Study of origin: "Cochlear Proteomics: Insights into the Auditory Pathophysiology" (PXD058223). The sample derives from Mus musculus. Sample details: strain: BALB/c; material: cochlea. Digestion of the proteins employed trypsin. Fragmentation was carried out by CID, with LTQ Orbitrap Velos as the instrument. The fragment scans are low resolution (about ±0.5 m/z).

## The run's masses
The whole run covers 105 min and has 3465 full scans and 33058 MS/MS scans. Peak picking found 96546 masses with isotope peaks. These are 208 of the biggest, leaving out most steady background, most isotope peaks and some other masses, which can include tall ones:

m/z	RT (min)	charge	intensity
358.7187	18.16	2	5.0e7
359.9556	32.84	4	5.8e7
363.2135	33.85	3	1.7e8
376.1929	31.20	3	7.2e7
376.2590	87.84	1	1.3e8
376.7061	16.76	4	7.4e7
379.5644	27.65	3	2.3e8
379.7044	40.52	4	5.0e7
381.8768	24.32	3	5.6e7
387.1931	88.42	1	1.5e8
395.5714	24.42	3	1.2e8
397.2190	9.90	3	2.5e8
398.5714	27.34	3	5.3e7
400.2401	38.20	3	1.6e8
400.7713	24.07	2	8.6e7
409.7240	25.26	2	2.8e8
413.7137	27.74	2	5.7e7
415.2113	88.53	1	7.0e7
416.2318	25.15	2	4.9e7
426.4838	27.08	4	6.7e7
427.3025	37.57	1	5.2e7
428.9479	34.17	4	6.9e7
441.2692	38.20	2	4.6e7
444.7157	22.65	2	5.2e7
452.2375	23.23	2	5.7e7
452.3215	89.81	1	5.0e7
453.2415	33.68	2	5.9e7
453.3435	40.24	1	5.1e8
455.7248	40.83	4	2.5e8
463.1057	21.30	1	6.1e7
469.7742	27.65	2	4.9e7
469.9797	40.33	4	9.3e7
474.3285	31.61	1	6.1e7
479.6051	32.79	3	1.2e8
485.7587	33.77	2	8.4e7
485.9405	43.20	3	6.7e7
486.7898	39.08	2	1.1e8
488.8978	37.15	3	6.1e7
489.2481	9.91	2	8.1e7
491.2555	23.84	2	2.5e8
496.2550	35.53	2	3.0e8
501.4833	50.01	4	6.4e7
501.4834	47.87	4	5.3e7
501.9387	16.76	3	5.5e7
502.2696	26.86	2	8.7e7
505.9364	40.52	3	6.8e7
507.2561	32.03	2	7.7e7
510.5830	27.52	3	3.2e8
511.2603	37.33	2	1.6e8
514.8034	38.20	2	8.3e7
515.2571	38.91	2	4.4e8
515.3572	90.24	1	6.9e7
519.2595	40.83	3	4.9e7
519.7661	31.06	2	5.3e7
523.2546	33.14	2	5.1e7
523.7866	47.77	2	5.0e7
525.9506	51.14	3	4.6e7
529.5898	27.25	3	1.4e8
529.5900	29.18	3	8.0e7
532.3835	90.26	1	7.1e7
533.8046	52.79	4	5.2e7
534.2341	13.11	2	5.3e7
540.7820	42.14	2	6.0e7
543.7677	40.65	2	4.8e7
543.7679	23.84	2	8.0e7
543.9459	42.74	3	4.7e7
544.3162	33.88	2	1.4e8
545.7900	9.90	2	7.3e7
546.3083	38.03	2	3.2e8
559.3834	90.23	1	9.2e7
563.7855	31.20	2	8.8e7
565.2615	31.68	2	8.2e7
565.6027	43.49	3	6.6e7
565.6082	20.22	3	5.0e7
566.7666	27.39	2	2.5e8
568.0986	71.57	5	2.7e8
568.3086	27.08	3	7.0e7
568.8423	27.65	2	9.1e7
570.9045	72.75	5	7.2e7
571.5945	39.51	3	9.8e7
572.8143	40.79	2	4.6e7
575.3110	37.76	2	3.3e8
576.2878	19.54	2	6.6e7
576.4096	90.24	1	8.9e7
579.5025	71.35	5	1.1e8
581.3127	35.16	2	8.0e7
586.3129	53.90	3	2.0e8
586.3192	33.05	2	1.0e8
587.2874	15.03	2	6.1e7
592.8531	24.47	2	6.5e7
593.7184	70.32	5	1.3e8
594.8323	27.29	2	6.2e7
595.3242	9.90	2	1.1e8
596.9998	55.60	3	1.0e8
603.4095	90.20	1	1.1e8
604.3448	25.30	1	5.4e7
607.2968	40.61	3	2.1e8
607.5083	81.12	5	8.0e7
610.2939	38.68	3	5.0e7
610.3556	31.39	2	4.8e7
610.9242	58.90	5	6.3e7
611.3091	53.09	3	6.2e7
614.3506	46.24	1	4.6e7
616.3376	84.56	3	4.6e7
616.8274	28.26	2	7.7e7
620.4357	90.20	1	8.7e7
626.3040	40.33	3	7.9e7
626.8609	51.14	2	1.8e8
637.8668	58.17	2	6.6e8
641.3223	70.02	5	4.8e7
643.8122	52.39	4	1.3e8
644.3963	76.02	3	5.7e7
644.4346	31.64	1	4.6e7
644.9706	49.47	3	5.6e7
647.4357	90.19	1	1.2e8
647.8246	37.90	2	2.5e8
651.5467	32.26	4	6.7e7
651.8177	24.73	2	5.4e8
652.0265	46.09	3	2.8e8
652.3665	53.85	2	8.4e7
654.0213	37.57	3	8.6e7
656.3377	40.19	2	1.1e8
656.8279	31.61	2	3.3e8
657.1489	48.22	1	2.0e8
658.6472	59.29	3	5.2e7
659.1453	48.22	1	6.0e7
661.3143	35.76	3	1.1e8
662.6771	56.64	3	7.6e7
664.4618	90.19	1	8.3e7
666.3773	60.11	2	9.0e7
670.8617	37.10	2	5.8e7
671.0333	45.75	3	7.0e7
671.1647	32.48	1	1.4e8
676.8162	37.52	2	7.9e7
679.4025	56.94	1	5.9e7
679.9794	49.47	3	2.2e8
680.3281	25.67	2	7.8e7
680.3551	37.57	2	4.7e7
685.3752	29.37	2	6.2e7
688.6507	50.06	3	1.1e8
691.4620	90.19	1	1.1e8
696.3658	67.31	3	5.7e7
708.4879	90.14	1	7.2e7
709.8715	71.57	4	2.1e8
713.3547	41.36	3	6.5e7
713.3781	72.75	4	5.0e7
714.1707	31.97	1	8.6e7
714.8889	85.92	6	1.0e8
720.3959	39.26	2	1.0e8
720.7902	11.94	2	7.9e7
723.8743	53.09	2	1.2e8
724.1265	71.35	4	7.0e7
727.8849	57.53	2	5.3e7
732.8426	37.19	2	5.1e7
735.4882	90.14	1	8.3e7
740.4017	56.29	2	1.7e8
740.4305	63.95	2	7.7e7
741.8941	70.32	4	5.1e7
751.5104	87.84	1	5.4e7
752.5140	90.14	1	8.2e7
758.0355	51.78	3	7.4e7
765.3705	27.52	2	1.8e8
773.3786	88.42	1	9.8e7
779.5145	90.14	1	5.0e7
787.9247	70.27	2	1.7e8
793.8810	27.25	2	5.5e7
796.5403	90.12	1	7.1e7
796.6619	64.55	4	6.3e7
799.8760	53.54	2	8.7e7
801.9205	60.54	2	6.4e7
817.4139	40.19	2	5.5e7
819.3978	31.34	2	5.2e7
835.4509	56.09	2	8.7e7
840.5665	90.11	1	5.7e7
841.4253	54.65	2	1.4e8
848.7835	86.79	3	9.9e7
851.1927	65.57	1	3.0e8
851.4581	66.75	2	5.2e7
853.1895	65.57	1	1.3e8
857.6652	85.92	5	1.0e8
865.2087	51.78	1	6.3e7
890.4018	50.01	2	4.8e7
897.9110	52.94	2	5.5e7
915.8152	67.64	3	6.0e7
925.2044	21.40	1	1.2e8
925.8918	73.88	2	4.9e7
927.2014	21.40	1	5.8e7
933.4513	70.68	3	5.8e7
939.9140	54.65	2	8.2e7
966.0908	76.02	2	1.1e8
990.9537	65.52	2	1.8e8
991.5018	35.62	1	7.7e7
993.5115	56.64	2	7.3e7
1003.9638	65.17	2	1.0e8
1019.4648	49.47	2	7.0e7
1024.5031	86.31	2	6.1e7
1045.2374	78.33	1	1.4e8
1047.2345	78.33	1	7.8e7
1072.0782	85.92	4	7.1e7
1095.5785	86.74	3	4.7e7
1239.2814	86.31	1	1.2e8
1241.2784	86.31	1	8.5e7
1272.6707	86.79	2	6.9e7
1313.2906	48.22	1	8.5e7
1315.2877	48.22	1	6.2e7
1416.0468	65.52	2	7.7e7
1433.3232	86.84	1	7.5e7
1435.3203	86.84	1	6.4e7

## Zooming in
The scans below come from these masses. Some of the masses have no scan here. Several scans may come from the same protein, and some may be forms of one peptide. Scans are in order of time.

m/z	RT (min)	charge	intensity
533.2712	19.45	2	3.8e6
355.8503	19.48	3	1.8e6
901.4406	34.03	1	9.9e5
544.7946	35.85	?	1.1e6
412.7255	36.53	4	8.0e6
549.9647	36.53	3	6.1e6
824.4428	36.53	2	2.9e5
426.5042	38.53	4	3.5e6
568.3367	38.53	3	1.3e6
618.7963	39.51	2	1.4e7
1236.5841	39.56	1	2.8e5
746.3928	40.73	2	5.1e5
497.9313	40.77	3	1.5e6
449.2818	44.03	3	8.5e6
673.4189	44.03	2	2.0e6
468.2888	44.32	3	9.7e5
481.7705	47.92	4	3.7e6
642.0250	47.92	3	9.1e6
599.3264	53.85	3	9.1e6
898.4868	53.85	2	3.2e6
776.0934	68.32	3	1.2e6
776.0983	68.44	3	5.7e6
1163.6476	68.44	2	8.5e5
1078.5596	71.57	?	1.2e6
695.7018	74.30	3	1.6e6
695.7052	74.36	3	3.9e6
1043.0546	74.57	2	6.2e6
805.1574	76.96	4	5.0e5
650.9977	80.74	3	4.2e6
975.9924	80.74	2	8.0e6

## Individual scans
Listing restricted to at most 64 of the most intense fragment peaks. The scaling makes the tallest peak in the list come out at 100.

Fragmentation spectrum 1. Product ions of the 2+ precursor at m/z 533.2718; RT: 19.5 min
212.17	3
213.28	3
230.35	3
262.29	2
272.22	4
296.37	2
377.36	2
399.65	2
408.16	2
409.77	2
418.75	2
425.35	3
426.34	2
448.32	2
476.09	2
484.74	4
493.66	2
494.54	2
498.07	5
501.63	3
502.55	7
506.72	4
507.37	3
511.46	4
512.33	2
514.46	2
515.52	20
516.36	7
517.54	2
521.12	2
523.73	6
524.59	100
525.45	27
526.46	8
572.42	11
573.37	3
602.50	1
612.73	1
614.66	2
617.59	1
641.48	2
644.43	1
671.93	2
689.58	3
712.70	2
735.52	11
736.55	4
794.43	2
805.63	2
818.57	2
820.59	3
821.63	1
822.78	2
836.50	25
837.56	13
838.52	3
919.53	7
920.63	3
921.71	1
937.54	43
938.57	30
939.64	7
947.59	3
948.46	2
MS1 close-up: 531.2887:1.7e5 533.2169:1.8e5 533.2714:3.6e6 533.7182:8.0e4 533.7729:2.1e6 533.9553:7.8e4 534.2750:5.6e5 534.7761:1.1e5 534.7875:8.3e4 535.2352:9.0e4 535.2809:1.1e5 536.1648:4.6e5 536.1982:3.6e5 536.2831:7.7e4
Top candidate: KTTYFYSR
Est. probability: 99%
Annotation:
m/z 425.35: y3
m/z 572.42: y4
m/z 735.52: y5
m/z 836.50: y6
m/z 937.54: y7
m/z 230.35: b2
m/z 818.57: y6-H2O
m/z 919.53: y7-H2O
m/z 212.17: b2-H2O
m/z 524.59: precursor-H2O 2+
m/z 573.37: y4 M+1
m/z 736.55: y5 M+1
m/z 837.56: y6 M+1
m/z 938.57: y7 M+1

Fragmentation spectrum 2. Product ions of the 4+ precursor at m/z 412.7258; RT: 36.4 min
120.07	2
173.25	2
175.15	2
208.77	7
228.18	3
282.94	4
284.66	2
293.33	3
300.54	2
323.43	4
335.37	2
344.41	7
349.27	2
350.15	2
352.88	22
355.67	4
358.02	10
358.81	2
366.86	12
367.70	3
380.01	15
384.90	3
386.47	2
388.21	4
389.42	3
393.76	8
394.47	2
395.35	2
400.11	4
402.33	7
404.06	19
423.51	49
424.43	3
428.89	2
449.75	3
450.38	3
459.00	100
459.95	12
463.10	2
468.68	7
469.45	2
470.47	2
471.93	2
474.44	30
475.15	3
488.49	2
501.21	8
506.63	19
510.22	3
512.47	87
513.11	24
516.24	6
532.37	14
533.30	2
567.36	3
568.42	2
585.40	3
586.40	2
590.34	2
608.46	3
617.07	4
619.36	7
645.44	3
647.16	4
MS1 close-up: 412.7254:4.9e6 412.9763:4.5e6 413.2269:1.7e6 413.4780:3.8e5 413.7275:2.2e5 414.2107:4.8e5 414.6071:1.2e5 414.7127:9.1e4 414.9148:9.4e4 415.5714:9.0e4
Top candidate: INKNDFASLNDLKR
Est. probability: 99%
Annotation:
m/z 645.44: y5
m/z 380.01: y6 2+
m/z 423.51: y7 2+
m/z 459.00: y8 2+
m/z 532.37: y9 2+
m/z 474.44: y12 3+
m/z 512.47: y13 3+
m/z 228.18: b2
m/z 585.40: b5
m/z 366.86: b6 2+
m/z 120.07: imm F
m/z 586.40: b5 M+1

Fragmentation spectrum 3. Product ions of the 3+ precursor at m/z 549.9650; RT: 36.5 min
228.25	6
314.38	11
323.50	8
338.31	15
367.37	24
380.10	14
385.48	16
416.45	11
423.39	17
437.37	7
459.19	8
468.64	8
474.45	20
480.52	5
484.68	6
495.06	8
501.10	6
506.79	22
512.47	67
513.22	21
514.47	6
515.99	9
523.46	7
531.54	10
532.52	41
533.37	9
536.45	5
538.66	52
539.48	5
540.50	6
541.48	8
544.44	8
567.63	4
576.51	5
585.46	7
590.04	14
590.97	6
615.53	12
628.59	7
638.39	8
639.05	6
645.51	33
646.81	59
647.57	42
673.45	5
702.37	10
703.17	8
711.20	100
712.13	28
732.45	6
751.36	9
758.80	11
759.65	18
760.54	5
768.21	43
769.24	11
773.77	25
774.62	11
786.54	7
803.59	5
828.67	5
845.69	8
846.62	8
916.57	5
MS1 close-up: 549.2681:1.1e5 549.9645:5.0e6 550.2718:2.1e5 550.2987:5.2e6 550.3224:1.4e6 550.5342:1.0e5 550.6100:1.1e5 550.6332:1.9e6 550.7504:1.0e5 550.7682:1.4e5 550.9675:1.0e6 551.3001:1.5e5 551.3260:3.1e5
Same neutral mass as scan 2, in a different charge state and at about the same time. Recurring here: scan 2's b2, b5, y5, y6 2+, y7 2+, y9 2+ and y13 3+.
Top candidate: INKNDFASLNDLKR
Est. probability: 99%
Annotation:
m/z 416.45: y3
m/z 531.54: y4
m/z 645.51: y5
m/z 323.50: y5 2+
m/z 380.10: y6 2+
m/z 845.69: y7
m/z 423.39: y7 2+
m/z 916.57: y8
m/z 532.52: y9 2+
m/z 590.04: y10 2+
m/z 646.81: y11 2+
m/z 711.20: y12 2+
m/z 768.21: y13 2+
m/z 512.47: y13 3+
m/z 228.25: b2
m/z 585.46: b5
m/z 732.45: b6
m/z 803.59: b7
m/z 673.45: b12 2+
m/z 514.47: y4-NH3
m/z 338.31: b3-H2O

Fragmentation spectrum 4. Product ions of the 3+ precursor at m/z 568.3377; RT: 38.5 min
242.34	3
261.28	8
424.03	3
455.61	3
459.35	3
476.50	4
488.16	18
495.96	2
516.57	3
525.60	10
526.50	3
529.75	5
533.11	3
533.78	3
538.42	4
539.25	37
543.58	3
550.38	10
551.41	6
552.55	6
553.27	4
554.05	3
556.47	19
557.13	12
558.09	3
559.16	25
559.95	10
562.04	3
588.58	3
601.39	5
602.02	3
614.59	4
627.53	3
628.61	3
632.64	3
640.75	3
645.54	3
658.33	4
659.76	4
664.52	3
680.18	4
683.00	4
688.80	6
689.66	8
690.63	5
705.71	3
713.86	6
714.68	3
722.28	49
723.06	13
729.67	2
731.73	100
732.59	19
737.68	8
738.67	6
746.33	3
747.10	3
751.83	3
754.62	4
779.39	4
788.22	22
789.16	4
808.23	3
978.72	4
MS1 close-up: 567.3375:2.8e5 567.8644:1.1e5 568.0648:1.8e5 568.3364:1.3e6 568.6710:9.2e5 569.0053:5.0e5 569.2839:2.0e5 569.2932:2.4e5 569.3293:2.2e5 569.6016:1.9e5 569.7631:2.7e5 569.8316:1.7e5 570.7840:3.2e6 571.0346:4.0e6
Top candidate: KLPHLQELVLRDNK
Est. probability: 99%
Annotation:
m/z 261.28: y2
m/z 683.00: y11 2+
m/z 731.73: y12 2+
m/z 488.16: y12 3+
m/z 788.22: y13 2+
m/z 525.60: y13 3+
m/z 722.28: b12 2+

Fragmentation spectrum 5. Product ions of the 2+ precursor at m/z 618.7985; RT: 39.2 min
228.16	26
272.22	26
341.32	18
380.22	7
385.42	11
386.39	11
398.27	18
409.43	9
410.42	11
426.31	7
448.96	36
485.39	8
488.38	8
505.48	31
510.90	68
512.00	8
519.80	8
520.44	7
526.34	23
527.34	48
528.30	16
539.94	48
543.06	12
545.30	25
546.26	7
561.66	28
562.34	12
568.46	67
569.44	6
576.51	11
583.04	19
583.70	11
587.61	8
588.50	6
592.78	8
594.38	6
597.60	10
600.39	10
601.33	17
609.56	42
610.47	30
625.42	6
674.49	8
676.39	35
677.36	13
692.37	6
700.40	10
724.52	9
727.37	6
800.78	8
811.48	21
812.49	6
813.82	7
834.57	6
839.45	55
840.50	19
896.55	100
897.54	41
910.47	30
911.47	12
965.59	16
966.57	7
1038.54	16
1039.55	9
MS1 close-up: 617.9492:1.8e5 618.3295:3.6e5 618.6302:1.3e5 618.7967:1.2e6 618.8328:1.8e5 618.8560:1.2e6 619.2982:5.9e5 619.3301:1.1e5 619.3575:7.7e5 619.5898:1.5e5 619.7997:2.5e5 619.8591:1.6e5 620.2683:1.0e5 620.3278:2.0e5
Top candidate: TPQAYMC(cam)LPR
Est. probability: 99%
Annotation:
m/z 272.22: y2
m/z 385.42: y3
m/z 545.30: y4
m/z 676.39: y5
m/z 839.45: y6
m/z 910.47: y7
m/z 1038.54: y8
m/z 519.80: y8 2+
m/z 568.46: y9 2+
m/z 398.27: b4
m/z 692.37: b6
m/z 965.59: b8
m/z 527.34: y4-H2O
m/z 380.22: b4-H2O
m/z 674.49: b6-H2O
m/z 609.56: precursor-H2O 2+
m/z 546.26: y4 M+1
m/z 677.36: y5 M+1
m/z 840.50: y6 M+1
m/z 911.47: y7 M+1
m/z 966.57: b8 M+1
m/z 1039.55: y8 M+1

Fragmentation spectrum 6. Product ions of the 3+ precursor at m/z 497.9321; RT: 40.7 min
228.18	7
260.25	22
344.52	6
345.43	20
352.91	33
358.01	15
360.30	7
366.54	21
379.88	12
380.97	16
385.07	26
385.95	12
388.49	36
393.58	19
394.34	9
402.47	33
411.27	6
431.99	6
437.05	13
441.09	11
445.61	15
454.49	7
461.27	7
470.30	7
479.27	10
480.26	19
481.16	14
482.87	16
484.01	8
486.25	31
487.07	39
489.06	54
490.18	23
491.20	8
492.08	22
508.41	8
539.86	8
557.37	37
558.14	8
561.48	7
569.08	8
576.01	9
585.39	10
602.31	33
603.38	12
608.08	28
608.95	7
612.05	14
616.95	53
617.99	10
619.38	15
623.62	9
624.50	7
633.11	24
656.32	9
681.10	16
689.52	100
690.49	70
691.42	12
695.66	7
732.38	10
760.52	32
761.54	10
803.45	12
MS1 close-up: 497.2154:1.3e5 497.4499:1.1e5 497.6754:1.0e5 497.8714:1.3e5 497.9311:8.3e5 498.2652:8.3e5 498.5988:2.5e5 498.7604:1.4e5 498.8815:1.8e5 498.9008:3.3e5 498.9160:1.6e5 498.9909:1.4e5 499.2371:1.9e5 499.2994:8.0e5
Against scan 3, the neutral mass is about 156.10 Da lighter. Shared peaks include scan 3's b2, b5, b6 and b7. Moved by the same mass, divided by the ion's charge: that scan's y3 to 260.25 (y2 here), y5 to 489.06 (y4 here), y7 to 689.52 (y6 here), y7 2+ to 345.43 (y6 2+ here), y8 to 760.52 (y7 here).
Top candidate: INKNDFASLNDLK
Est. probability: 99%
Annotation:
m/z 260.25: y2
m/z 489.06: y4
m/z 602.31: y5
m/z 689.52: y6
m/z 345.43: y6 2+
m/z 760.52: y7
m/z 380.97: y7 2+
m/z 569.08: y10 2+
m/z 633.11: y11 2+
m/z 228.18: b2
m/z 470.30: b4
m/z 585.39: b5
m/z 732.38: b6
m/z 803.45: b7
m/z 402.47: b7 2+
m/z 616.95: b11 2+
m/z 492.08: precursor-H2O 3+
m/z 490.18: y4 M+1
m/z 603.38: y5 M+1
m/z 761.54: y7 M+1

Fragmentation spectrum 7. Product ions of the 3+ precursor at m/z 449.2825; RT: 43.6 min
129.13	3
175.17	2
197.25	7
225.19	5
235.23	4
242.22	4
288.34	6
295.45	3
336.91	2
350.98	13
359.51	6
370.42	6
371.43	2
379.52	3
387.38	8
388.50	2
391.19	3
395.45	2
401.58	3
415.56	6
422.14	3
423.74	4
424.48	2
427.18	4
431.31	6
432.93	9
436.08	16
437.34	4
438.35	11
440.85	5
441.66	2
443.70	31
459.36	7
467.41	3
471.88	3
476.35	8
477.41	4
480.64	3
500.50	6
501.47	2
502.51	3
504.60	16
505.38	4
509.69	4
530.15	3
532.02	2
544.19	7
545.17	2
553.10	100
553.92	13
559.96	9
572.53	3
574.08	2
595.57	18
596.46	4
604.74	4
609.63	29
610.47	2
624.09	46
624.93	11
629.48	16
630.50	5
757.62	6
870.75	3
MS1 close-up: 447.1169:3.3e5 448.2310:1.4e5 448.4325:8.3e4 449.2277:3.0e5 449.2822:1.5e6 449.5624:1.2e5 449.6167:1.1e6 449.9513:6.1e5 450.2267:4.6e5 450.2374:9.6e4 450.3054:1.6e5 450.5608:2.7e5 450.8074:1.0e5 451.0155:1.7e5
Compared with scan 4, the neutral mass is about 357.17 Da lighter. Shifted by that mass, divided by the ion's charge: that scan's y11 2+ to 504.60 (y8 2+ here), y12 2+ to 553.10 (y9 2+ here), y13 2+ to 609.63 (y10 2+ here).
Top candidate: KLPHLQELVLR
Est. probability: 99%
Annotation:
m/z 175.17: y1
m/z 288.34: y2
m/z 387.38: y3
m/z 500.50: y4
m/z 629.48: y5
m/z 757.62: y6
m/z 379.52: y6 2+
m/z 870.75: y7
m/z 436.08: y7 2+
m/z 504.60: y8 2+
m/z 553.10: y9 2+
m/z 609.63: y10 2+
m/z 242.22: b2
m/z 476.35: b4
m/z 459.36: b4-NH3
m/z 443.70: precursor-H2O 3+
m/z 388.50: y3 M+1
m/z 477.41: b4 M+1
m/z 501.47: y4 M+1
m/z 630.50: y5 M+1

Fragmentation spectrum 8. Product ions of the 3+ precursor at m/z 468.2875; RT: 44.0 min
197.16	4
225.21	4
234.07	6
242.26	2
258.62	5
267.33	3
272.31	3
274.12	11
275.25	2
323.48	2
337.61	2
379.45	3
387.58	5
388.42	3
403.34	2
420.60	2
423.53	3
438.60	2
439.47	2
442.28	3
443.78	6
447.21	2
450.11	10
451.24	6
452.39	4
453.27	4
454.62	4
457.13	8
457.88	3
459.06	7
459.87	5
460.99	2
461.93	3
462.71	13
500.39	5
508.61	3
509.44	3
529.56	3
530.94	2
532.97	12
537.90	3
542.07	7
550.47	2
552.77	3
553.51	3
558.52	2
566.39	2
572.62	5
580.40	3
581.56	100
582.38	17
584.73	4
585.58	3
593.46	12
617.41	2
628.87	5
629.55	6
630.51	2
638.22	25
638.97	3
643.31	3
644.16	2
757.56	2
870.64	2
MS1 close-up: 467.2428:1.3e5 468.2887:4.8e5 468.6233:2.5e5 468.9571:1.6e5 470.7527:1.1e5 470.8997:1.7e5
Compared with scan 7, the neutral mass is about 57.01 Da heavier. The peaks in common include scan 7's y4 and y7. Moved by the same mass, divided by the ion's charge: that scan's y8 2+ to 532.97, y9 2+ to 581.56, y10 2+ to 638.22.
Top candidate: KLPH(cam)LQELVLR
Est. probability: 70%
Other possibilities: anything else (confidence 30%)
Annotation:
m/z 500.39: y4
m/z 870.64: y7
m/z 532.97: y8 2+
m/z 581.56: y9 2+
m/z 638.22: y10 2+
m/z 558.52: b9 2+
m/z 462.71: precursor-H2O 3+

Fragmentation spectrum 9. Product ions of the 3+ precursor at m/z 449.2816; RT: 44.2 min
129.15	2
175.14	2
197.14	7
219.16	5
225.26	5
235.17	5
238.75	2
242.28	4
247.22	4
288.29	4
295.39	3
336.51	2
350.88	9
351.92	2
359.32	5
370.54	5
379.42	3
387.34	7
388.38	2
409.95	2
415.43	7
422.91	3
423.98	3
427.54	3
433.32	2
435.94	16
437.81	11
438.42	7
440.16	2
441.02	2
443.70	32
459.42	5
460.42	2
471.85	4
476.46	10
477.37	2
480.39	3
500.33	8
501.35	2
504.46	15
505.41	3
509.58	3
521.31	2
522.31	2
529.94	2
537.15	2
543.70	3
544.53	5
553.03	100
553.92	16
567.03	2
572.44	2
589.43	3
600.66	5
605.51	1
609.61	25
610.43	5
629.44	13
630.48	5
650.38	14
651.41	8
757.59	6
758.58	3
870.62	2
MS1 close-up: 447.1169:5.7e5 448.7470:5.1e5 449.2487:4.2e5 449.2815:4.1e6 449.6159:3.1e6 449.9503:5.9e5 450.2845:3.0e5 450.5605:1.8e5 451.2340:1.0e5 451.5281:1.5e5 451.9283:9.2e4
Same precursor as scan 7. Recurring here: scan 7's y5, y6, y6 2+, y7, y7 2+, y8 2+, y9 2+ and y10 2+.
Top candidate: KLPHLQELVLR
Est. probability: 99%
Annotation:
m/z 288.29: y2
m/z 387.34: y3
m/z 500.33: y4
m/z 629.44: y5
m/z 757.59: y6
m/z 379.42: y6 2+
m/z 870.62: y7
m/z 435.94: y7 2+
m/z 504.46: y8 2+
m/z 553.03: y9 2+
m/z 609.61: y10 2+
m/z 242.28: b2
m/z 476.46: b4
m/z 589.43: b5
m/z 295.39: b5 2+
m/z 359.32: b6 2+
m/z 423.98: b7 2+
m/z 480.39: b8 2+
m/z 225.26: b2-NH3
m/z 459.42: b4-NH3
m/z 443.70: precursor-H2O 3+
m/z 388.38: y3 M+1
m/z 477.37: b4 M+1
m/z 501.35: y4 M+1
m/z 630.48: y5 M+1
m/z 758.58: y6 M+1

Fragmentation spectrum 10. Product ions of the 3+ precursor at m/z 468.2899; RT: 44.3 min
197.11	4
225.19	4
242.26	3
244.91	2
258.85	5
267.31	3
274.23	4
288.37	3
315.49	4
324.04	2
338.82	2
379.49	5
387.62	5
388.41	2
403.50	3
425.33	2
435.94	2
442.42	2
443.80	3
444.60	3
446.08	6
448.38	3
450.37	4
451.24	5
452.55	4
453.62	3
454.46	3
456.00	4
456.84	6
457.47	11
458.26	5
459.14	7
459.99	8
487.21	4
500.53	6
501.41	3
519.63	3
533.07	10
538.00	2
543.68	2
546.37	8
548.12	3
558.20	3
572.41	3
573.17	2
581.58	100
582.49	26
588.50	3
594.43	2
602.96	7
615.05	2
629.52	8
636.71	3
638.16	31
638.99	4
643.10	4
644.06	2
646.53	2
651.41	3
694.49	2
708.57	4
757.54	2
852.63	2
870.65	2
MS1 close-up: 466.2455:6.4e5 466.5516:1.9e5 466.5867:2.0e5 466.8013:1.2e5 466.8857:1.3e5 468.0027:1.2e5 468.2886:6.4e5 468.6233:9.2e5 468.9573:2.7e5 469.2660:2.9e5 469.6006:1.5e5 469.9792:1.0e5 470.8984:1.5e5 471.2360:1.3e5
Against scan 7, this peptide measures about 57.02 Da heavier. The peaks in common include that scan's b2, y2 and y7. Moved by the same mass, divided by the ion's charge: that scan's y8 2+ to 533.07, y9 2+ to 581.58, y10 2+ to 638.16.
Top candidate: KLPH(cam)LQELVLR
Est. probability: 90%
Annotation:
m/z 288.37: y2
m/z 870.65: y7
m/z 533.07: y8 2+
m/z 581.58: y9 2+
m/z 638.16: y10 2+
m/z 242.26: b2
m/z 646.53: b5

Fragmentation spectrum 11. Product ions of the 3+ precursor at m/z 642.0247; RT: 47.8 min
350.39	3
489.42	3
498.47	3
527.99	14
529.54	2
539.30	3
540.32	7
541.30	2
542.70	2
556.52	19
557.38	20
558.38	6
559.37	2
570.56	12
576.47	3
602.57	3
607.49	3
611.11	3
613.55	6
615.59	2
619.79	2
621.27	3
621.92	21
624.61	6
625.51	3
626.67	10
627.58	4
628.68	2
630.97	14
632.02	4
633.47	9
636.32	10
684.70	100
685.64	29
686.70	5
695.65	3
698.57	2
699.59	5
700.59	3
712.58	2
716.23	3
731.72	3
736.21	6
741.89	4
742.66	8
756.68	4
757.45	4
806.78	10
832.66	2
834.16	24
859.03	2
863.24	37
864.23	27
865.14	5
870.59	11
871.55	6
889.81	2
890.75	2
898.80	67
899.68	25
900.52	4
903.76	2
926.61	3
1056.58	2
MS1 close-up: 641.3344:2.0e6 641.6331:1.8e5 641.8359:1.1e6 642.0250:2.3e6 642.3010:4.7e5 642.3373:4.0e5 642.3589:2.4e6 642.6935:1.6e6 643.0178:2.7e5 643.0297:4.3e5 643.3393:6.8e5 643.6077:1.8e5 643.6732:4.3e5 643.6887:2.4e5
Top candidate: KALEDIRLDGNPINLSR
Est. probability: 99%
Annotation:
m/z 870.59: y8
m/z 684.70: y12 2+
m/z 741.89: y13 2+
m/z 806.78: y14 2+
m/z 863.24: y15 2+
m/z 898.80: y16 2+
m/z 557.38: b5
m/z 527.99: b9 2+
m/z 556.52: b10 2+
m/z 539.30: b5-H2O
m/z 636.32: precursor-H2O 3+
m/z 558.38: b5 M+1
m/z 871.55: y8 M+1

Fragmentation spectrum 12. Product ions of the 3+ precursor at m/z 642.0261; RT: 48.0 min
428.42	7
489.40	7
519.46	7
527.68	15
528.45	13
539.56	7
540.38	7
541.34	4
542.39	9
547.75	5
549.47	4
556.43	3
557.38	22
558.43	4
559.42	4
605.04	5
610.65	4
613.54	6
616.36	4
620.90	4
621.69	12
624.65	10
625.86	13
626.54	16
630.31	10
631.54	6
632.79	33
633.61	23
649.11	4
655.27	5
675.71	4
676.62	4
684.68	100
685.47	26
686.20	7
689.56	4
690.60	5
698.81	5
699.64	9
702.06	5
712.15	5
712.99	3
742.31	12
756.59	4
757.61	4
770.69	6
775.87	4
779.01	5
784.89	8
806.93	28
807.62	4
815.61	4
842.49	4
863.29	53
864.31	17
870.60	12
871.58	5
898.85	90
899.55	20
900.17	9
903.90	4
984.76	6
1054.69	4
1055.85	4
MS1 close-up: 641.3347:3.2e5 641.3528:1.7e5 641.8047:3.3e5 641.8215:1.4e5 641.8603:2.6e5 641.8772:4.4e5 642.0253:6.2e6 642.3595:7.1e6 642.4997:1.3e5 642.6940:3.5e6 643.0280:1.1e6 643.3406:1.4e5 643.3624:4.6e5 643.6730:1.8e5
The same precursor as scan 11 and at about the same time. Recurring here: that scan's b5, b10 2+, y8, y12 2+, y13 2+, y15 2+ and y16 2+.
Top candidate: KALEDIRLDGNPINLSR
Est. probability: 99%
Annotation:
m/z 489.40: y4
m/z 699.64: y6
m/z 870.60: y8
m/z 684.68: y12 2+
m/z 742.31: y13 2+
m/z 863.29: y15 2+
m/z 898.85: y16 2+
m/z 557.38: b5
m/z 1054.69: b9
m/z 556.43: b10 2+
m/z 613.54: b11 2+
m/z 558.43: b5 M+1
m/z 871.58: y8 M+1
m/z 1055.85: b9 M+1

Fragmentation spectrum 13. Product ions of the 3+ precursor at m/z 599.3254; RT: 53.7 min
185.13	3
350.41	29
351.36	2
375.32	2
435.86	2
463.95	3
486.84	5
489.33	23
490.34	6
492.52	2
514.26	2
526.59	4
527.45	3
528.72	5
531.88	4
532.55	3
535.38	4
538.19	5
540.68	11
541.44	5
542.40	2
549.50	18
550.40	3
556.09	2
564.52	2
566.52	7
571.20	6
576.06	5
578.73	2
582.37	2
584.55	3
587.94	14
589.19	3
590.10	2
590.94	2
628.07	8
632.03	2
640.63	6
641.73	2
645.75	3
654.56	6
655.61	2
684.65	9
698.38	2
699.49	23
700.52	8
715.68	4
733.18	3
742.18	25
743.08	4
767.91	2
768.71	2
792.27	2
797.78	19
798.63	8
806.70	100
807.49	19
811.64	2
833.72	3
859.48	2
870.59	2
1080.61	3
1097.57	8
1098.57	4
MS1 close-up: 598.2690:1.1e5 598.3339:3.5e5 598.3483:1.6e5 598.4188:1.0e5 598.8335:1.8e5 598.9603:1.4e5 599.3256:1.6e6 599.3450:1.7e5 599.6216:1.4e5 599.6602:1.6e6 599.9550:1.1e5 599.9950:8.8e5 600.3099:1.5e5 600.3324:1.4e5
Relative to scan 11, the neutral mass is about 128.10 Da lighter. Shared peaks include scan 11's y8, y12 2+, y13 2+ and y14 2+. Shifted by that mass, divided by the ion's charge: that scan's b9 2+ to 463.95 (b8 2+ here), b10 2+ to 492.52 (b9 2+ here).
Top candidate: ALEDIRLDGNPINLSR
Est. probability: 99%
Annotation:
m/z 375.32: y3
m/z 489.33: y4
m/z 699.49: y6
m/z 870.59: y8
m/z 435.86: y8 2+
m/z 628.07: y11 2+
m/z 684.65: y12 2+
m/z 742.18: y13 2+
m/z 806.70: y14 2+
m/z 185.13: b2
m/z 698.38: b6
m/z 463.95: b8 2+
m/z 492.52: b9 2+
m/z 1097.57: b10
m/z 549.50: b10 2+
m/z 654.56: b12 2+
m/z 767.91: b14 2+
m/z 797.78: y14-H2O 2+ or y14-NH3 2+
m/z 490.34: y4 M+1
m/z 700.52: y6 M+1

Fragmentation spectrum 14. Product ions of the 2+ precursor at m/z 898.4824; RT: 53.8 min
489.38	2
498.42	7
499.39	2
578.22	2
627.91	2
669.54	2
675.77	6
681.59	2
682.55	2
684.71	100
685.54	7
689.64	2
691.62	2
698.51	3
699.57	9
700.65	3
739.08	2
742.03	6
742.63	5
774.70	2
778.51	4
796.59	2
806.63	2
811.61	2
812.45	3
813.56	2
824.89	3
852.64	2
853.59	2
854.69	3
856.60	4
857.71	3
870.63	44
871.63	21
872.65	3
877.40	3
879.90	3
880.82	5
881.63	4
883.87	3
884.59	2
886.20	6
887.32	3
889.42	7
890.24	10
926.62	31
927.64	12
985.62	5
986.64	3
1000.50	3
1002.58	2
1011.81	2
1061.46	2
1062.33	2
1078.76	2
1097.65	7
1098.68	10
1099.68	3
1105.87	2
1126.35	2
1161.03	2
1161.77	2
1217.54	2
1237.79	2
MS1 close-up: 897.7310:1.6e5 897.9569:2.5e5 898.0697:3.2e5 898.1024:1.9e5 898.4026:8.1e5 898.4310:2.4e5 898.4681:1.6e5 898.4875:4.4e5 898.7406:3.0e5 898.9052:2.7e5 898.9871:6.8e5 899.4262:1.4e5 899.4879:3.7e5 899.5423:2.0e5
The same neutral mass as scan 13, at another charge and at about the same time. Recurring here: that scan's b6, b10, y4, y6, y8, y12 2+ and y13 2+.
Top candidate: ALEDIRLDGNPINLSR
Est. probability: 99%
Annotation:
m/z 489.38: y4
m/z 699.57: y6
m/z 870.63: y8
m/z 985.62: y9
m/z 1098.68: y10
m/z 684.71: y12 2+
m/z 742.03: y13 2+
m/z 698.51: b6
m/z 811.61: b7
m/z 926.62: b8
m/z 1097.65: b10
m/z 682.55: y6-NH3
m/z 796.59: y7-NH3
m/z 853.59: y8-NH3
m/z 1237.79: y11-NH3
m/z 700.65: y6 M+1
m/z 871.63: y8 M+1
m/z 927.64: b8 M+1
m/z 986.64: y9 M+1
m/z 1099.68: y10 M+1

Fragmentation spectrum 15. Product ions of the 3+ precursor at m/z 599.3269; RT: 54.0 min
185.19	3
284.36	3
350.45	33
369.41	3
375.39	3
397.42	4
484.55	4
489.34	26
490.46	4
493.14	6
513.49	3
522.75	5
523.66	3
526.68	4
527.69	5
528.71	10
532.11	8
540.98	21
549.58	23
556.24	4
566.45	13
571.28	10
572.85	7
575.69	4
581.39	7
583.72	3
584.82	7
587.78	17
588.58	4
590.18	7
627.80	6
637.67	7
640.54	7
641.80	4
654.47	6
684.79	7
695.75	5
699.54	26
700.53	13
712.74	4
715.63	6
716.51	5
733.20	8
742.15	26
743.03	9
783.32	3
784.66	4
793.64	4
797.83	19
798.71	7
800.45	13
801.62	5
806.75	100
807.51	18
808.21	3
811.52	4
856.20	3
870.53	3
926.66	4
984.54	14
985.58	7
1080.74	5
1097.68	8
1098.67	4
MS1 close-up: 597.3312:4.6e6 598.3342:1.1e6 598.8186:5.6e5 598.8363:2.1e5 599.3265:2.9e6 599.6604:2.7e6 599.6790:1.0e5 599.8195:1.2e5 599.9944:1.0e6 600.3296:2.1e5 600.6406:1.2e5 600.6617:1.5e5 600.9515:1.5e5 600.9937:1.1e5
The same precursor as scan 13 and at about the same time. Recurring here: that scan's b10 2+, b12 2+, y3, y4, y6, y8, y13 2+ and y14 2+.
Top candidate: ALEDIRLDGNPINLSR
Est. probability: 99%
Annotation:
m/z 375.39: y3
m/z 489.34: y4
m/z 699.54: y6
m/z 870.53: y8
m/z 742.15: y13 2+
m/z 806.75: y14 2+
m/z 185.19: b2
m/z 926.66: b8
m/z 1097.68: b10
m/z 549.58: b10 2+
m/z 654.47: b12 2+
m/z 733.20: y13-H2O 2+
m/z 797.83: y14-H2O 2+ or y14-NH3 2+
m/z 490.46: y4 M+1
m/z 700.53: y6 M+1

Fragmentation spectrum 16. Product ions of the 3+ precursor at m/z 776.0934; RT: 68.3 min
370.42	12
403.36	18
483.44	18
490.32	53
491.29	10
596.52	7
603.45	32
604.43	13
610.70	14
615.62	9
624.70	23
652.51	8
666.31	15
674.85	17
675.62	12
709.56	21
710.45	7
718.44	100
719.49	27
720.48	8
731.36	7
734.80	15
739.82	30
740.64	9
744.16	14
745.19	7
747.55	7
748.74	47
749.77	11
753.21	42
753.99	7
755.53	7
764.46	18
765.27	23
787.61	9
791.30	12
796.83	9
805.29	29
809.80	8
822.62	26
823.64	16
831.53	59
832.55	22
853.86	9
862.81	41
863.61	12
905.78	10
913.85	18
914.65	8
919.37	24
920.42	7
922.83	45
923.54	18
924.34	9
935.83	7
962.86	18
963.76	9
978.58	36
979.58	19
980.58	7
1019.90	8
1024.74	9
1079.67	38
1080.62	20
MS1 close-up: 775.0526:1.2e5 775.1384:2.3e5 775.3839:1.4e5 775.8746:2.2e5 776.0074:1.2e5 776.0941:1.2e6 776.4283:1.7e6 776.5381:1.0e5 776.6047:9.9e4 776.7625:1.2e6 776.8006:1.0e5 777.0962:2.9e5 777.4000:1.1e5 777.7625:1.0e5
Top candidate: IKQLPELPNTLTFIDISNNR
Est. probability: 99%
Annotation:
m/z 403.36: y3
m/z 490.32: y4
m/z 603.45: y5
m/z 718.44: y6
m/z 831.53: y7
m/z 978.58: y8
m/z 1079.67: y9
m/z 753.21: y13 2+
m/z 809.80: y14 2+
m/z 922.83: y16 2+
m/z 370.42: b3
m/z 483.44: b4
m/z 709.56: b6
m/z 822.62: b7
m/z 624.70: b11 2+
m/z 748.74: b13 2+
m/z 805.29: b14 2+
m/z 862.81: b15 2+
m/z 919.37: b16 2+
m/z 962.86: b17 2+
m/z 1019.90: b18 2+
m/z 615.62: b11-H2O 2+
m/z 491.29: y4 M+1
m/z 604.43: y5 M+1
m/z 710.45: b6 M+1
m/z 719.49: y6 M+1
m/z 823.64: b7 M+1
m/z 832.55: y7 M+1
m/z 979.58: y8 M+1
m/z 1080.62: y9 M+1

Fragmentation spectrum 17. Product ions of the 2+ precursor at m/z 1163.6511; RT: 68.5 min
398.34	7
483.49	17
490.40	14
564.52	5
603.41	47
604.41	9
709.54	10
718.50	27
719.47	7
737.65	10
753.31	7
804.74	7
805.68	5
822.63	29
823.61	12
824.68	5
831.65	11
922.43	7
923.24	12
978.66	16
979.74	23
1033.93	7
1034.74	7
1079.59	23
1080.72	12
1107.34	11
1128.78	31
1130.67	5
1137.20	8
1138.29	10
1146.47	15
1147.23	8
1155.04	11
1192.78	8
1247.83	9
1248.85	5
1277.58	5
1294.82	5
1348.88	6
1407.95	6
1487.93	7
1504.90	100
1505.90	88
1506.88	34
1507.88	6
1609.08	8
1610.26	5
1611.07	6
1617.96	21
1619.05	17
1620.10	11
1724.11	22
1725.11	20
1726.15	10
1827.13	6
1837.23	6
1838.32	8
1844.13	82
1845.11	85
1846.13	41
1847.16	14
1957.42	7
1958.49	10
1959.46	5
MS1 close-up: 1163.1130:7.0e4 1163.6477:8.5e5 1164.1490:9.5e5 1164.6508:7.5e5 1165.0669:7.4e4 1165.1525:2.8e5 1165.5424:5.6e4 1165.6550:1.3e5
The same neutral mass as scan 16, in a different charge state and at about the same time. Recurring here: that scan's b7, y4, y5, y6, y7, y8, y9 and y13 2+.
Top candidate: IKQLPELPNTLTFIDISNNR
Est. probability: 90%
Annotation:
m/z 490.40: y4
m/z 603.41: y5
m/z 718.50: y6
m/z 831.65: y7
m/z 978.66: y8
m/z 1079.59: y9
m/z 1192.78: y10
m/z 1407.95: y12
m/z 1504.90: y13
m/z 753.31: y13 2+
m/z 1617.96: y14
m/z 1844.13: y16
m/z 1107.34: y19 2+
m/z 483.49: b4
m/z 709.54: b6
m/z 822.63: b7
m/z 1033.93: b9
m/z 1247.83: b11
m/z 1348.88: b12
m/z 1609.08: b14
m/z 1724.11: b15
m/z 1837.23: b16
m/z 1487.93: y13-NH3
m/z 1827.13: y16-NH3
m/z 804.74: b7-H2O
m/z 1155.04: precursor-H2O 2+
m/z 604.41: y5 M+1
m/z 719.47: y6 M+1
m/z 823.61: b7 M+1
m/z 1080.72: y9 M+1
m/z 1248.85: b11 M+1
m/z 1505.90: y13 M+1
m/z 1610.26: b14 M+1
m/z 1619.05: y14 M+1
m/z 1725.11: b15 M+1
m/z 1838.32: b16 M+1
m/z 1845.11: y16 M+1

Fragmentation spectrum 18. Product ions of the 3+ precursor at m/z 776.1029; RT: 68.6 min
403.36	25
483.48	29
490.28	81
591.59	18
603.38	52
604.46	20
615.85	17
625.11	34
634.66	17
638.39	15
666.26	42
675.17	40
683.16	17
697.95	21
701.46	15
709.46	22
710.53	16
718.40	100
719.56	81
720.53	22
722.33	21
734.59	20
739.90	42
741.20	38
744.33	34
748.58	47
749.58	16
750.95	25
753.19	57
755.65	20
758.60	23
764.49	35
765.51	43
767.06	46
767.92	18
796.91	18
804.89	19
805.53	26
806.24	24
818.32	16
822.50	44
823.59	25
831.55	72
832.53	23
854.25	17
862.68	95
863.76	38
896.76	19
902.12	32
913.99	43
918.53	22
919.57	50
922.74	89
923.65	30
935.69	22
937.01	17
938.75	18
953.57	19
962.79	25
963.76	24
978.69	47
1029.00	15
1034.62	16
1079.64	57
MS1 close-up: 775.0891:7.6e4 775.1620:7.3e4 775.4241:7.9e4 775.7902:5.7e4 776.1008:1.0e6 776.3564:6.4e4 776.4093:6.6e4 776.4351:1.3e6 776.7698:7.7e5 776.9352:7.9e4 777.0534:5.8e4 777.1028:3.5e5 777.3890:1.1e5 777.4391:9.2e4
Same neutral mass as scan 17, in a different charge state and at about the same time. Shared peaks include scan 17's b7, y4, y5, y6, y7, y8, y9 and y13 2+.
Top candidate: IKQLPELPNTLTFIDISNNR
Est. probability: 90%
Annotation:
m/z 403.36: y3
m/z 490.28: y4
m/z 603.38: y5
m/z 718.40: y6
m/z 831.55: y7
m/z 978.69: y8
m/z 1079.64: y9
m/z 753.19: y13 2+
m/z 922.74: y16 2+
m/z 483.48: b4
m/z 709.46: b6
m/z 822.50: b7
m/z 919.57: b8
m/z 675.17: b12 2+
m/z 748.58: b13 2+
m/z 862.68: b15 2+
m/z 962.79: b17 2+
m/z 953.57: b17-H2O 2+
m/z 604.46: y5 M+1
m/z 823.59: b7 M+1
m/z 832.53: y7 M+1

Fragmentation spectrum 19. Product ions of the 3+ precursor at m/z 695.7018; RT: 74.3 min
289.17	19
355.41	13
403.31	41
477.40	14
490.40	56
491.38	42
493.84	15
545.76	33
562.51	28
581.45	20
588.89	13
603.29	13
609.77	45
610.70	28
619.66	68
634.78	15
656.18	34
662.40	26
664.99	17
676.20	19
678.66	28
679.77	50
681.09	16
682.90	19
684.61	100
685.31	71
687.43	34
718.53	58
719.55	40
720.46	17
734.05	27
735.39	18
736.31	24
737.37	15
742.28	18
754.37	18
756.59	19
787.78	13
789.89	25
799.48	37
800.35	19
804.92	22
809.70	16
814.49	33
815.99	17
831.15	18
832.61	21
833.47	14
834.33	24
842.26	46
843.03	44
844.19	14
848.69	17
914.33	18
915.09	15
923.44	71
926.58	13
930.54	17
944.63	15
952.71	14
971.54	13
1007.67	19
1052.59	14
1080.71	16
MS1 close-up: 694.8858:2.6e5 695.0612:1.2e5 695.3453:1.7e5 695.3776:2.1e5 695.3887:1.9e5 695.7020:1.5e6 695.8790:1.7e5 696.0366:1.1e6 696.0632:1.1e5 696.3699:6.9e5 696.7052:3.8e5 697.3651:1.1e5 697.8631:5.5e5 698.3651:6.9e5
Compared with scan 16, this peptide measures about 241.17 Da lighter. The peaks in common include that scan's y3, y4, y5, y6 and y14 2+. Moved by the same mass, divided by the ion's charge: that scan's b7 to 581.45 (b5 here), b14 2+ to 684.61 (b12 2+ here), b15 2+ to 742.28 (b13 2+ here), b17 2+ to 842.26 (b15 2+ here).
Top candidate: QLPELPNTLTFIDISNNR
Est. probability: 90%
Annotation:
m/z 289.17: y2
m/z 403.31: y3
m/z 490.40: y4
m/z 603.29: y5
m/z 718.53: y6
m/z 809.70: y14 2+
m/z 581.45: b5
m/z 678.66: b6
m/z 684.61: b12 2+
m/z 742.28: b13 2+
m/z 842.26: b15 2+

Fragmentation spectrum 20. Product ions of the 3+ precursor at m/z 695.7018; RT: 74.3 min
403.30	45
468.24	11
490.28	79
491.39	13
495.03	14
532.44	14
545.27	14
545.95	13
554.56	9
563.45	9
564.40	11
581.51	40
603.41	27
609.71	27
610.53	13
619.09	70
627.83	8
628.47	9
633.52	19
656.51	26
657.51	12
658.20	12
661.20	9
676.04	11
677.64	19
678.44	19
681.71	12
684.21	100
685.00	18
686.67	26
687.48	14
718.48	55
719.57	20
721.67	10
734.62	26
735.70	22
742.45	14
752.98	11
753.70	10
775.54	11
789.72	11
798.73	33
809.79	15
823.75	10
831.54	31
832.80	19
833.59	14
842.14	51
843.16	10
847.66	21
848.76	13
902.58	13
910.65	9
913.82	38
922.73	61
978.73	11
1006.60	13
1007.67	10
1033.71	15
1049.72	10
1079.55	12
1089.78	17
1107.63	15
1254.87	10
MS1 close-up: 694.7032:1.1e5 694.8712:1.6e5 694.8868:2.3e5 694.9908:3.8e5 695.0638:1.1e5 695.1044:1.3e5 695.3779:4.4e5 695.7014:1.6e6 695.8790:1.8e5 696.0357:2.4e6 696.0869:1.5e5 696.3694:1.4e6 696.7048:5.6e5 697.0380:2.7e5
The same precursor as scan 19 and at about the same time. The peaks in common include scan 19's b5, b12 2+, b15 2+, y3, y4, y5, y6 and y14 2+.
Top candidate: QLPELPNTLTFIDISNNR
Est. probability: 99%
Annotation:
m/z 403.30: y3
m/z 490.28: y4
m/z 603.41: y5
m/z 718.48: y6
m/z 831.54: y7
m/z 1079.55: y9
m/z 752.98: y13 2+
m/z 809.79: y14 2+
m/z 922.73: y16 2+
m/z 468.24: b4
m/z 581.51: b5
m/z 1006.60: b9
m/z 1107.63: b10
m/z 554.56: b10 2+
m/z 627.83: b11 2+
m/z 684.21: b12 2+
m/z 798.73: b14 2+
m/z 842.14: b15 2+
m/z 563.45: b5-H2O
m/z 564.40: b5-NH3
m/z 495.03: b9-H2O 2+
m/z 619.09: b11-H2O 2+
m/z 491.39: y4 M+1
m/z 719.57: y6 M+1
m/z 1007.67: b9 M+1

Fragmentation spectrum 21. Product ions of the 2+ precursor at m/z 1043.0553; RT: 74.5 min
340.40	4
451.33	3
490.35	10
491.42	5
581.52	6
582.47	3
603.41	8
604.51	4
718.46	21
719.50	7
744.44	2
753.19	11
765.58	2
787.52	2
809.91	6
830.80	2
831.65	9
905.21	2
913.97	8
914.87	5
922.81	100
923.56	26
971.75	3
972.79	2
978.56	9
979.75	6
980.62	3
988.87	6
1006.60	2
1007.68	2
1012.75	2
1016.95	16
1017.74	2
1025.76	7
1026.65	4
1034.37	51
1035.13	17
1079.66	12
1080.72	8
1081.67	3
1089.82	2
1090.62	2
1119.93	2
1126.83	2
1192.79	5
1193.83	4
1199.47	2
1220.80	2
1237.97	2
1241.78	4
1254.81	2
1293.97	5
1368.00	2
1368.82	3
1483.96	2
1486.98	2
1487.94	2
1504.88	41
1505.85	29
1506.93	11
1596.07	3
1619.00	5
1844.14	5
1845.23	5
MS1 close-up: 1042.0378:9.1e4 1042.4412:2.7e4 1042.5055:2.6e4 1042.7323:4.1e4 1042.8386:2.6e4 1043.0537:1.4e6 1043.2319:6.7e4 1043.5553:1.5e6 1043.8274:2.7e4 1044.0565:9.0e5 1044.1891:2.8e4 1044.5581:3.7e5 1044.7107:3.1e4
Same neutral mass as scan 19, in a different charge state and at about the same time. The peaks in common include that scan's b5, y4, y5 and y6.
Top candidate: QLPELPNTLTFIDISNNR
Est. probability: 99%
Annotation:
m/z 490.35: y4
m/z 603.41: y5
m/z 718.46: y6
m/z 831.65: y7
m/z 978.56: y8
m/z 1079.66: y9
m/z 1192.79: y10
m/z 1504.88: y13
m/z 753.19: y13 2+
m/z 1844.14: y16
m/z 922.81: y16 2+
m/z 581.52: b5
m/z 1006.60: b9
m/z 1254.81: b11
m/z 1368.00: b12
m/z 1596.07: b14
m/z 1486.98: y13-H2O
m/z 451.33: b4-NH3
m/z 1089.82: b10-H2O
m/z 1034.37: precursor-H2O 2+
m/z 582.47: b5 M+1
m/z 604.51: y5 M+1
m/z 719.50: y6 M+1
m/z 979.75: y8 M+1
m/z 1080.72: y9 M+1
m/z 1193.83: y10 M+1
m/z 1505.85: y13 M+1
m/z 1845.23: y16 M+1

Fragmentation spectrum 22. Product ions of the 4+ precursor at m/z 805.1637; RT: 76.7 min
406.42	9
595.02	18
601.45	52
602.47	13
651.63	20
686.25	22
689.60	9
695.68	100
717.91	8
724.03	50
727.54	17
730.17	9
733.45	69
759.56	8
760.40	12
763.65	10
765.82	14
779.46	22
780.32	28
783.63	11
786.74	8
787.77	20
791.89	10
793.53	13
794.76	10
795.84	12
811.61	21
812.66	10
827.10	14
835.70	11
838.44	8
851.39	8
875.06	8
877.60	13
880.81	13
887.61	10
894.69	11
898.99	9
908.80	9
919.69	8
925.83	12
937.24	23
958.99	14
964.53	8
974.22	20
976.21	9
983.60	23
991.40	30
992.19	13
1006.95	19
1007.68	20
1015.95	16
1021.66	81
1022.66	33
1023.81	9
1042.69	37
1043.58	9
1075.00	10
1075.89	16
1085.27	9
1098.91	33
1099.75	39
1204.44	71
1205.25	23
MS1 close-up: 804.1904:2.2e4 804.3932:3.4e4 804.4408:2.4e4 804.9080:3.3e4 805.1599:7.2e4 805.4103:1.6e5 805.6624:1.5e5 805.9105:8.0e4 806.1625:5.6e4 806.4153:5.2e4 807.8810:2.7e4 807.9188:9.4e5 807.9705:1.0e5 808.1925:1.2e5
Top candidate: DMYDLHHLYITDNSLDHIPLPLPESLR
Est. probability: 90%
Annotation:
m/z 601.45: y5
m/z 811.61: y7
m/z 1021.66: y9
m/z 908.80: y16 2+
m/z 1015.95: y18 2+
m/z 595.02: b9 2+
m/z 651.63: b10 2+
m/z 974.22: b16 2+
m/z 1042.69: b17 2+
m/z 695.68: b17 3+
m/z 1098.91: b18 2+
m/z 733.45: b18 3+
m/z 1204.44: b20 2+
m/z 602.47: y5 M+1
m/z 812.66: y7 M+1
m/z 1022.66: y9 M+1

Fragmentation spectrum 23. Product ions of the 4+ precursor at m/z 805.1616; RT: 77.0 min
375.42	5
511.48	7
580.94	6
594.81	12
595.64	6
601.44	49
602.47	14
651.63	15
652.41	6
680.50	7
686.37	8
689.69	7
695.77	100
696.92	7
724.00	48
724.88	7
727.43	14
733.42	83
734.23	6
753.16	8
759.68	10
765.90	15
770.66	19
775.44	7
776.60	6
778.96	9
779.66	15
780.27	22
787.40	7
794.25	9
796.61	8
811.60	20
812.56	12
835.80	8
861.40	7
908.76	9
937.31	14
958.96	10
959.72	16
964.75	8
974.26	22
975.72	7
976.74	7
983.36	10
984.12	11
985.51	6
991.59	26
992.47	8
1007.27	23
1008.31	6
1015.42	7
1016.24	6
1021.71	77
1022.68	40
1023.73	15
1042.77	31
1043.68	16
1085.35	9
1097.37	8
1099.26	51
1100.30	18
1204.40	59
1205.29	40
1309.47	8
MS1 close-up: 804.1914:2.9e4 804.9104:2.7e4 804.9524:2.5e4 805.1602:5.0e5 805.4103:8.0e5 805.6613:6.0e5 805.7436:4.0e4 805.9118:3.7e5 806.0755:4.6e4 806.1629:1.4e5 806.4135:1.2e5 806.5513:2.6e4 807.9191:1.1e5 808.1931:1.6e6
Same precursor as scan 22 and at about the same time. Shared peaks include that scan's b17 3+, b18 2+, b18 3+, b20 2+, y5, y7, y9 and y16 2+.
Top candidate: DMYDLHHLYITDNSLDHIPLPLPESLR
Est. probability: 90%
Annotation:
m/z 375.42: y3
m/z 601.44: y5
m/z 811.60: y7
m/z 1021.71: y9
m/z 511.48: y9 2+
m/z 794.25: y14 2+
m/z 908.76: y16 2+
m/z 958.96: y17 2+
m/z 1097.37: y19 2+
m/z 937.31: y24 3+
m/z 991.59: y25 3+
m/z 775.44: b6
m/z 594.81: b9 2+
m/z 651.63: b10 2+
m/z 974.26: b16 2+
m/z 1042.77: b17 2+
m/z 695.77: b17 3+
m/z 1099.26: b18 2+
m/z 733.42: b18 3+
m/z 1204.40: b20 2+
m/z 835.80: b21 3+
m/z 1309.47: b22 2+
m/z 759.68: b12 2+ or b19-H2O 3+
m/z 602.47: y5 M+1
m/z 812.56: y7 M+1
m/z 1022.68: y9 M+1

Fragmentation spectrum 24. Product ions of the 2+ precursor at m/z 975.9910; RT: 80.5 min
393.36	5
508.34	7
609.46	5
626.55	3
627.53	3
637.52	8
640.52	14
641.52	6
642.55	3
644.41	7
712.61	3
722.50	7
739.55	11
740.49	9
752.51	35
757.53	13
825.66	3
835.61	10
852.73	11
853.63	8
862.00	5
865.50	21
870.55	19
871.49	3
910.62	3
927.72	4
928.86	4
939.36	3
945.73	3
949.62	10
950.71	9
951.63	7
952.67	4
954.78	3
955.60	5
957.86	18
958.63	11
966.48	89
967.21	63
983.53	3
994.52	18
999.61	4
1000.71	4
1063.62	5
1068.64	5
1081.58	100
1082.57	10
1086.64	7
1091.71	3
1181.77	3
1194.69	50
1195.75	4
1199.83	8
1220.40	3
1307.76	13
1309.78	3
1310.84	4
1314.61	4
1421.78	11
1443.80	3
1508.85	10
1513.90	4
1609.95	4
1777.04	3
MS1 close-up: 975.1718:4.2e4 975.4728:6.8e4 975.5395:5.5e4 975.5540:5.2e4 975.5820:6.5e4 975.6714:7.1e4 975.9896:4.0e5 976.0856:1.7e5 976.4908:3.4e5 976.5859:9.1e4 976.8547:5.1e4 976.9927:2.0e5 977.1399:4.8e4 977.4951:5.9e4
Top candidate: IDLTSNLISEIDEDAFR
Est. probability: 99%
Annotation:
m/z 393.36: y3
m/z 508.34: y4
m/z 637.52: y5
m/z 752.51: y6
m/z 865.50: y7
m/z 994.52: y8
m/z 1081.58: y9
m/z 1194.69: y10
m/z 1307.76: y11
m/z 1421.78: y12
m/z 1508.85: y13
m/z 1609.95: y14
m/z 862.00: y15 2+
m/z 644.41: b6
m/z 757.53: b7
m/z 870.55: b8
m/z 1086.64: b10
m/z 1199.83: b11
m/z 1443.80: b13
m/z 1777.04: b16
m/z 1063.62: y9-H2O
m/z 626.55: b6-H2O
m/z 739.55: b7-H2O
m/z 852.73: b8-H2O
m/z 1068.64: b10-H2O
m/z 1181.77: b11-H2O
m/z 967.21: precursor-H2O 2+
m/z 871.49: b8 M+1
m/z 1082.57: y9 M+1
m/z 1195.75: y10 M+1

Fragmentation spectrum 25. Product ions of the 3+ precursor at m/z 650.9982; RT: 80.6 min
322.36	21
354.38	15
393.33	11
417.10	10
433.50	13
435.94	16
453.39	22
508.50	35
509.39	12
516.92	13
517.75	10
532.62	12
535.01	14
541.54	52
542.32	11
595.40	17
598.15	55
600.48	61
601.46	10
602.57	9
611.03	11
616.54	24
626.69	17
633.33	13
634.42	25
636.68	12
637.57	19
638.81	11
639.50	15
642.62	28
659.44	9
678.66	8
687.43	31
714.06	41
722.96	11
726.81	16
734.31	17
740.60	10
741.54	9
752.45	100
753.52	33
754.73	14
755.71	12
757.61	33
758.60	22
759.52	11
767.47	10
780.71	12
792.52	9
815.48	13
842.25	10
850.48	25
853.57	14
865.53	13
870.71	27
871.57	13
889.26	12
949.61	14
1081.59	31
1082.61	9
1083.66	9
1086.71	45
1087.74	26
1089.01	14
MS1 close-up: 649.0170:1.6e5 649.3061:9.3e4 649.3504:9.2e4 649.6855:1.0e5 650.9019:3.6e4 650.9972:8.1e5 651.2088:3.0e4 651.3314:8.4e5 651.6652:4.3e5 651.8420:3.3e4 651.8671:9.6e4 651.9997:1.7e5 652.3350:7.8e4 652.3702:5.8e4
The same neutral mass as scan 24, at another charge and at about the same time. The peaks in common include scan 24's b8, b10, y3, y4, y5, y6, y7 and y9.
Top candidate: IDLTSNLISEIDEDAFR
Est. probability: 90%
Annotation:
m/z 322.36: y2
m/z 393.33: y3
m/z 508.50: y4
m/z 637.57: y5
m/z 752.45: y6
m/z 865.53: y7
m/z 433.50: y7 2+
m/z 1081.59: y9
m/z 541.54: y9 2+
m/z 598.15: y10 2+
m/z 757.61: b7
m/z 870.71: b8
m/z 435.94: b8 2+
m/z 1086.71: b10
m/z 600.48: b11 2+
m/z 815.48: b15 2+
m/z 889.26: b16 2+
m/z 740.60: b7-NH3
m/z 616.54: a6
m/z 509.39: y4 M+1
m/z 753.52: y6 M+1
m/z 871.57: b8 M+1
m/z 1082.61: y9 M+1
m/z 1087.74: b10 M+1

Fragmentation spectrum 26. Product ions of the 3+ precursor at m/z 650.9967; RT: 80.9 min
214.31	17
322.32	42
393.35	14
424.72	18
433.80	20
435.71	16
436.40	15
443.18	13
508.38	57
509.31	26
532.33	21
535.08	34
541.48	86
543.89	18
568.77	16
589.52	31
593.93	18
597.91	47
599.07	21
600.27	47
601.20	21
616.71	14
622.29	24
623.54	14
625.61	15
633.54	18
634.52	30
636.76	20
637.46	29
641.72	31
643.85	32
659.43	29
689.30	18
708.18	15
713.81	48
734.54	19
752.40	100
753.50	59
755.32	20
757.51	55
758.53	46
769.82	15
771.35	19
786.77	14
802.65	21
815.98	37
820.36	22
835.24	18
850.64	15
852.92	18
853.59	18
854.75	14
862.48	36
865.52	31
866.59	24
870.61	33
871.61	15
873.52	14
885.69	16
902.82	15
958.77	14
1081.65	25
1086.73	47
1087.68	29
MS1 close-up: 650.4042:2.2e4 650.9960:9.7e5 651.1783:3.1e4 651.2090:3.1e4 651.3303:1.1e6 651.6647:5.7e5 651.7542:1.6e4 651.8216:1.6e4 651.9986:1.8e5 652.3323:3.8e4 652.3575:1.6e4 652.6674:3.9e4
Same neutral mass as scan 24, in a different charge state and at about the same time. Recurring here: that scan's b8, b10, y3, y4, y5, y6, y7 and y9.
Top candidate: IDLTSNLISEIDEDAFR
Est. probability: 99%
Annotation:
m/z 322.32: y2
m/z 393.35: y3
m/z 508.38: y4
m/z 637.46: y5
m/z 752.40: y6
m/z 865.52: y7
m/z 1081.65: y9
m/z 541.48: y9 2+
m/z 597.91: y10 2+
m/z 755.32: y13 2+
m/z 757.51: b7
m/z 870.61: b8
m/z 1086.73: b10
m/z 543.89: b10 2+
m/z 600.27: b11 2+
m/z 535.08: b10-H2O 2+
m/z 509.31: y4 M+1
m/z 753.50: y6 M+1
m/z 871.61: b8 M+1
m/z 1087.68: b10 M+1

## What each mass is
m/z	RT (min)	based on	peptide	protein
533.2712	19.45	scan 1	KTTYFYSR	Epyc
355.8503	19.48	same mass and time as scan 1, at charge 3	KTTYFYSR	Epyc
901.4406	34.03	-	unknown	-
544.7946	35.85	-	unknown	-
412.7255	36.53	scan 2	INKNDFASLNDLKR	Epyc
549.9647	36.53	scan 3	INKNDFASLNDLKR	Epyc
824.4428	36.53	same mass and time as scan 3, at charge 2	INKNDFASLNDLKR	Epyc
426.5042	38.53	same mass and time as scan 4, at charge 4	KLPHLQELVLRDNK	Epyc
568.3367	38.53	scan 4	KLPHLQELVLRDNK	Epyc
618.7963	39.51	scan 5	TPQAYMC(cam)LPR	Epyc
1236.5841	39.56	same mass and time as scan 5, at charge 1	TPQAYMC(cam)LPR	Epyc
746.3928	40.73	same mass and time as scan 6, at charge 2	INKNDFASLNDLK	Epyc
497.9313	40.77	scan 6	INKNDFASLNDLK	Epyc
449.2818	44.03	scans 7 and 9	KLPHLQELVLR	Epyc
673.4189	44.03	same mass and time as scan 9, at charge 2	KLPHLQELVLR	Epyc
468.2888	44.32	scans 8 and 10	KLPH(cam)LQELVLR	Epyc
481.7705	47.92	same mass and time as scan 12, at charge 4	KALEDIRLDGNPINLSR	Epyc
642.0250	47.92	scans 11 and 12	KALEDIRLDGNPINLSR	Epyc
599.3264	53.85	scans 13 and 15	ALEDIRLDGNPINLSR	Epyc
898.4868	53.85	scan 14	ALEDIRLDGNPINLSR	Epyc
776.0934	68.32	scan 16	IKQLPELPNTLTFIDISNNR	Epyc
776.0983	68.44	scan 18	IKQLPELPNTLTFIDISNNR	Epyc
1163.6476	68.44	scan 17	IKQLPELPNTLTFIDISNNR	Epyc
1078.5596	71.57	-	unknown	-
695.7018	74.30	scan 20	QLPELPNTLTFIDISNNR	Epyc
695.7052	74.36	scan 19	QLPELPNTLTFIDISNNR	Epyc
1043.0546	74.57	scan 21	QLPELPNTLTFIDISNNR	Epyc
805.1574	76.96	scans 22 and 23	DMYDLHHLYITDNSLDHIPLPLPESLR	Epyc
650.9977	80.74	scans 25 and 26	IDLTSNLISEIDEDAFR	Epyc
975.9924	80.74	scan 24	IDLTSNLISEIDEDAFR	Epyc

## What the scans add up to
- Scans 1, 2, 3, 4, 5, 6, 7, 9, 10, 11, 12, 13, 14, 15, 16, 17, 18, 19, 20, 21, 22, 23, 24, 25 and 26: 12 peptides of Epiphycan (Epyc, P70186). These scans cover residues 144-151, 158-222, 235-261 and 289-315 of its 322 residues. Scan 8 may belong here too.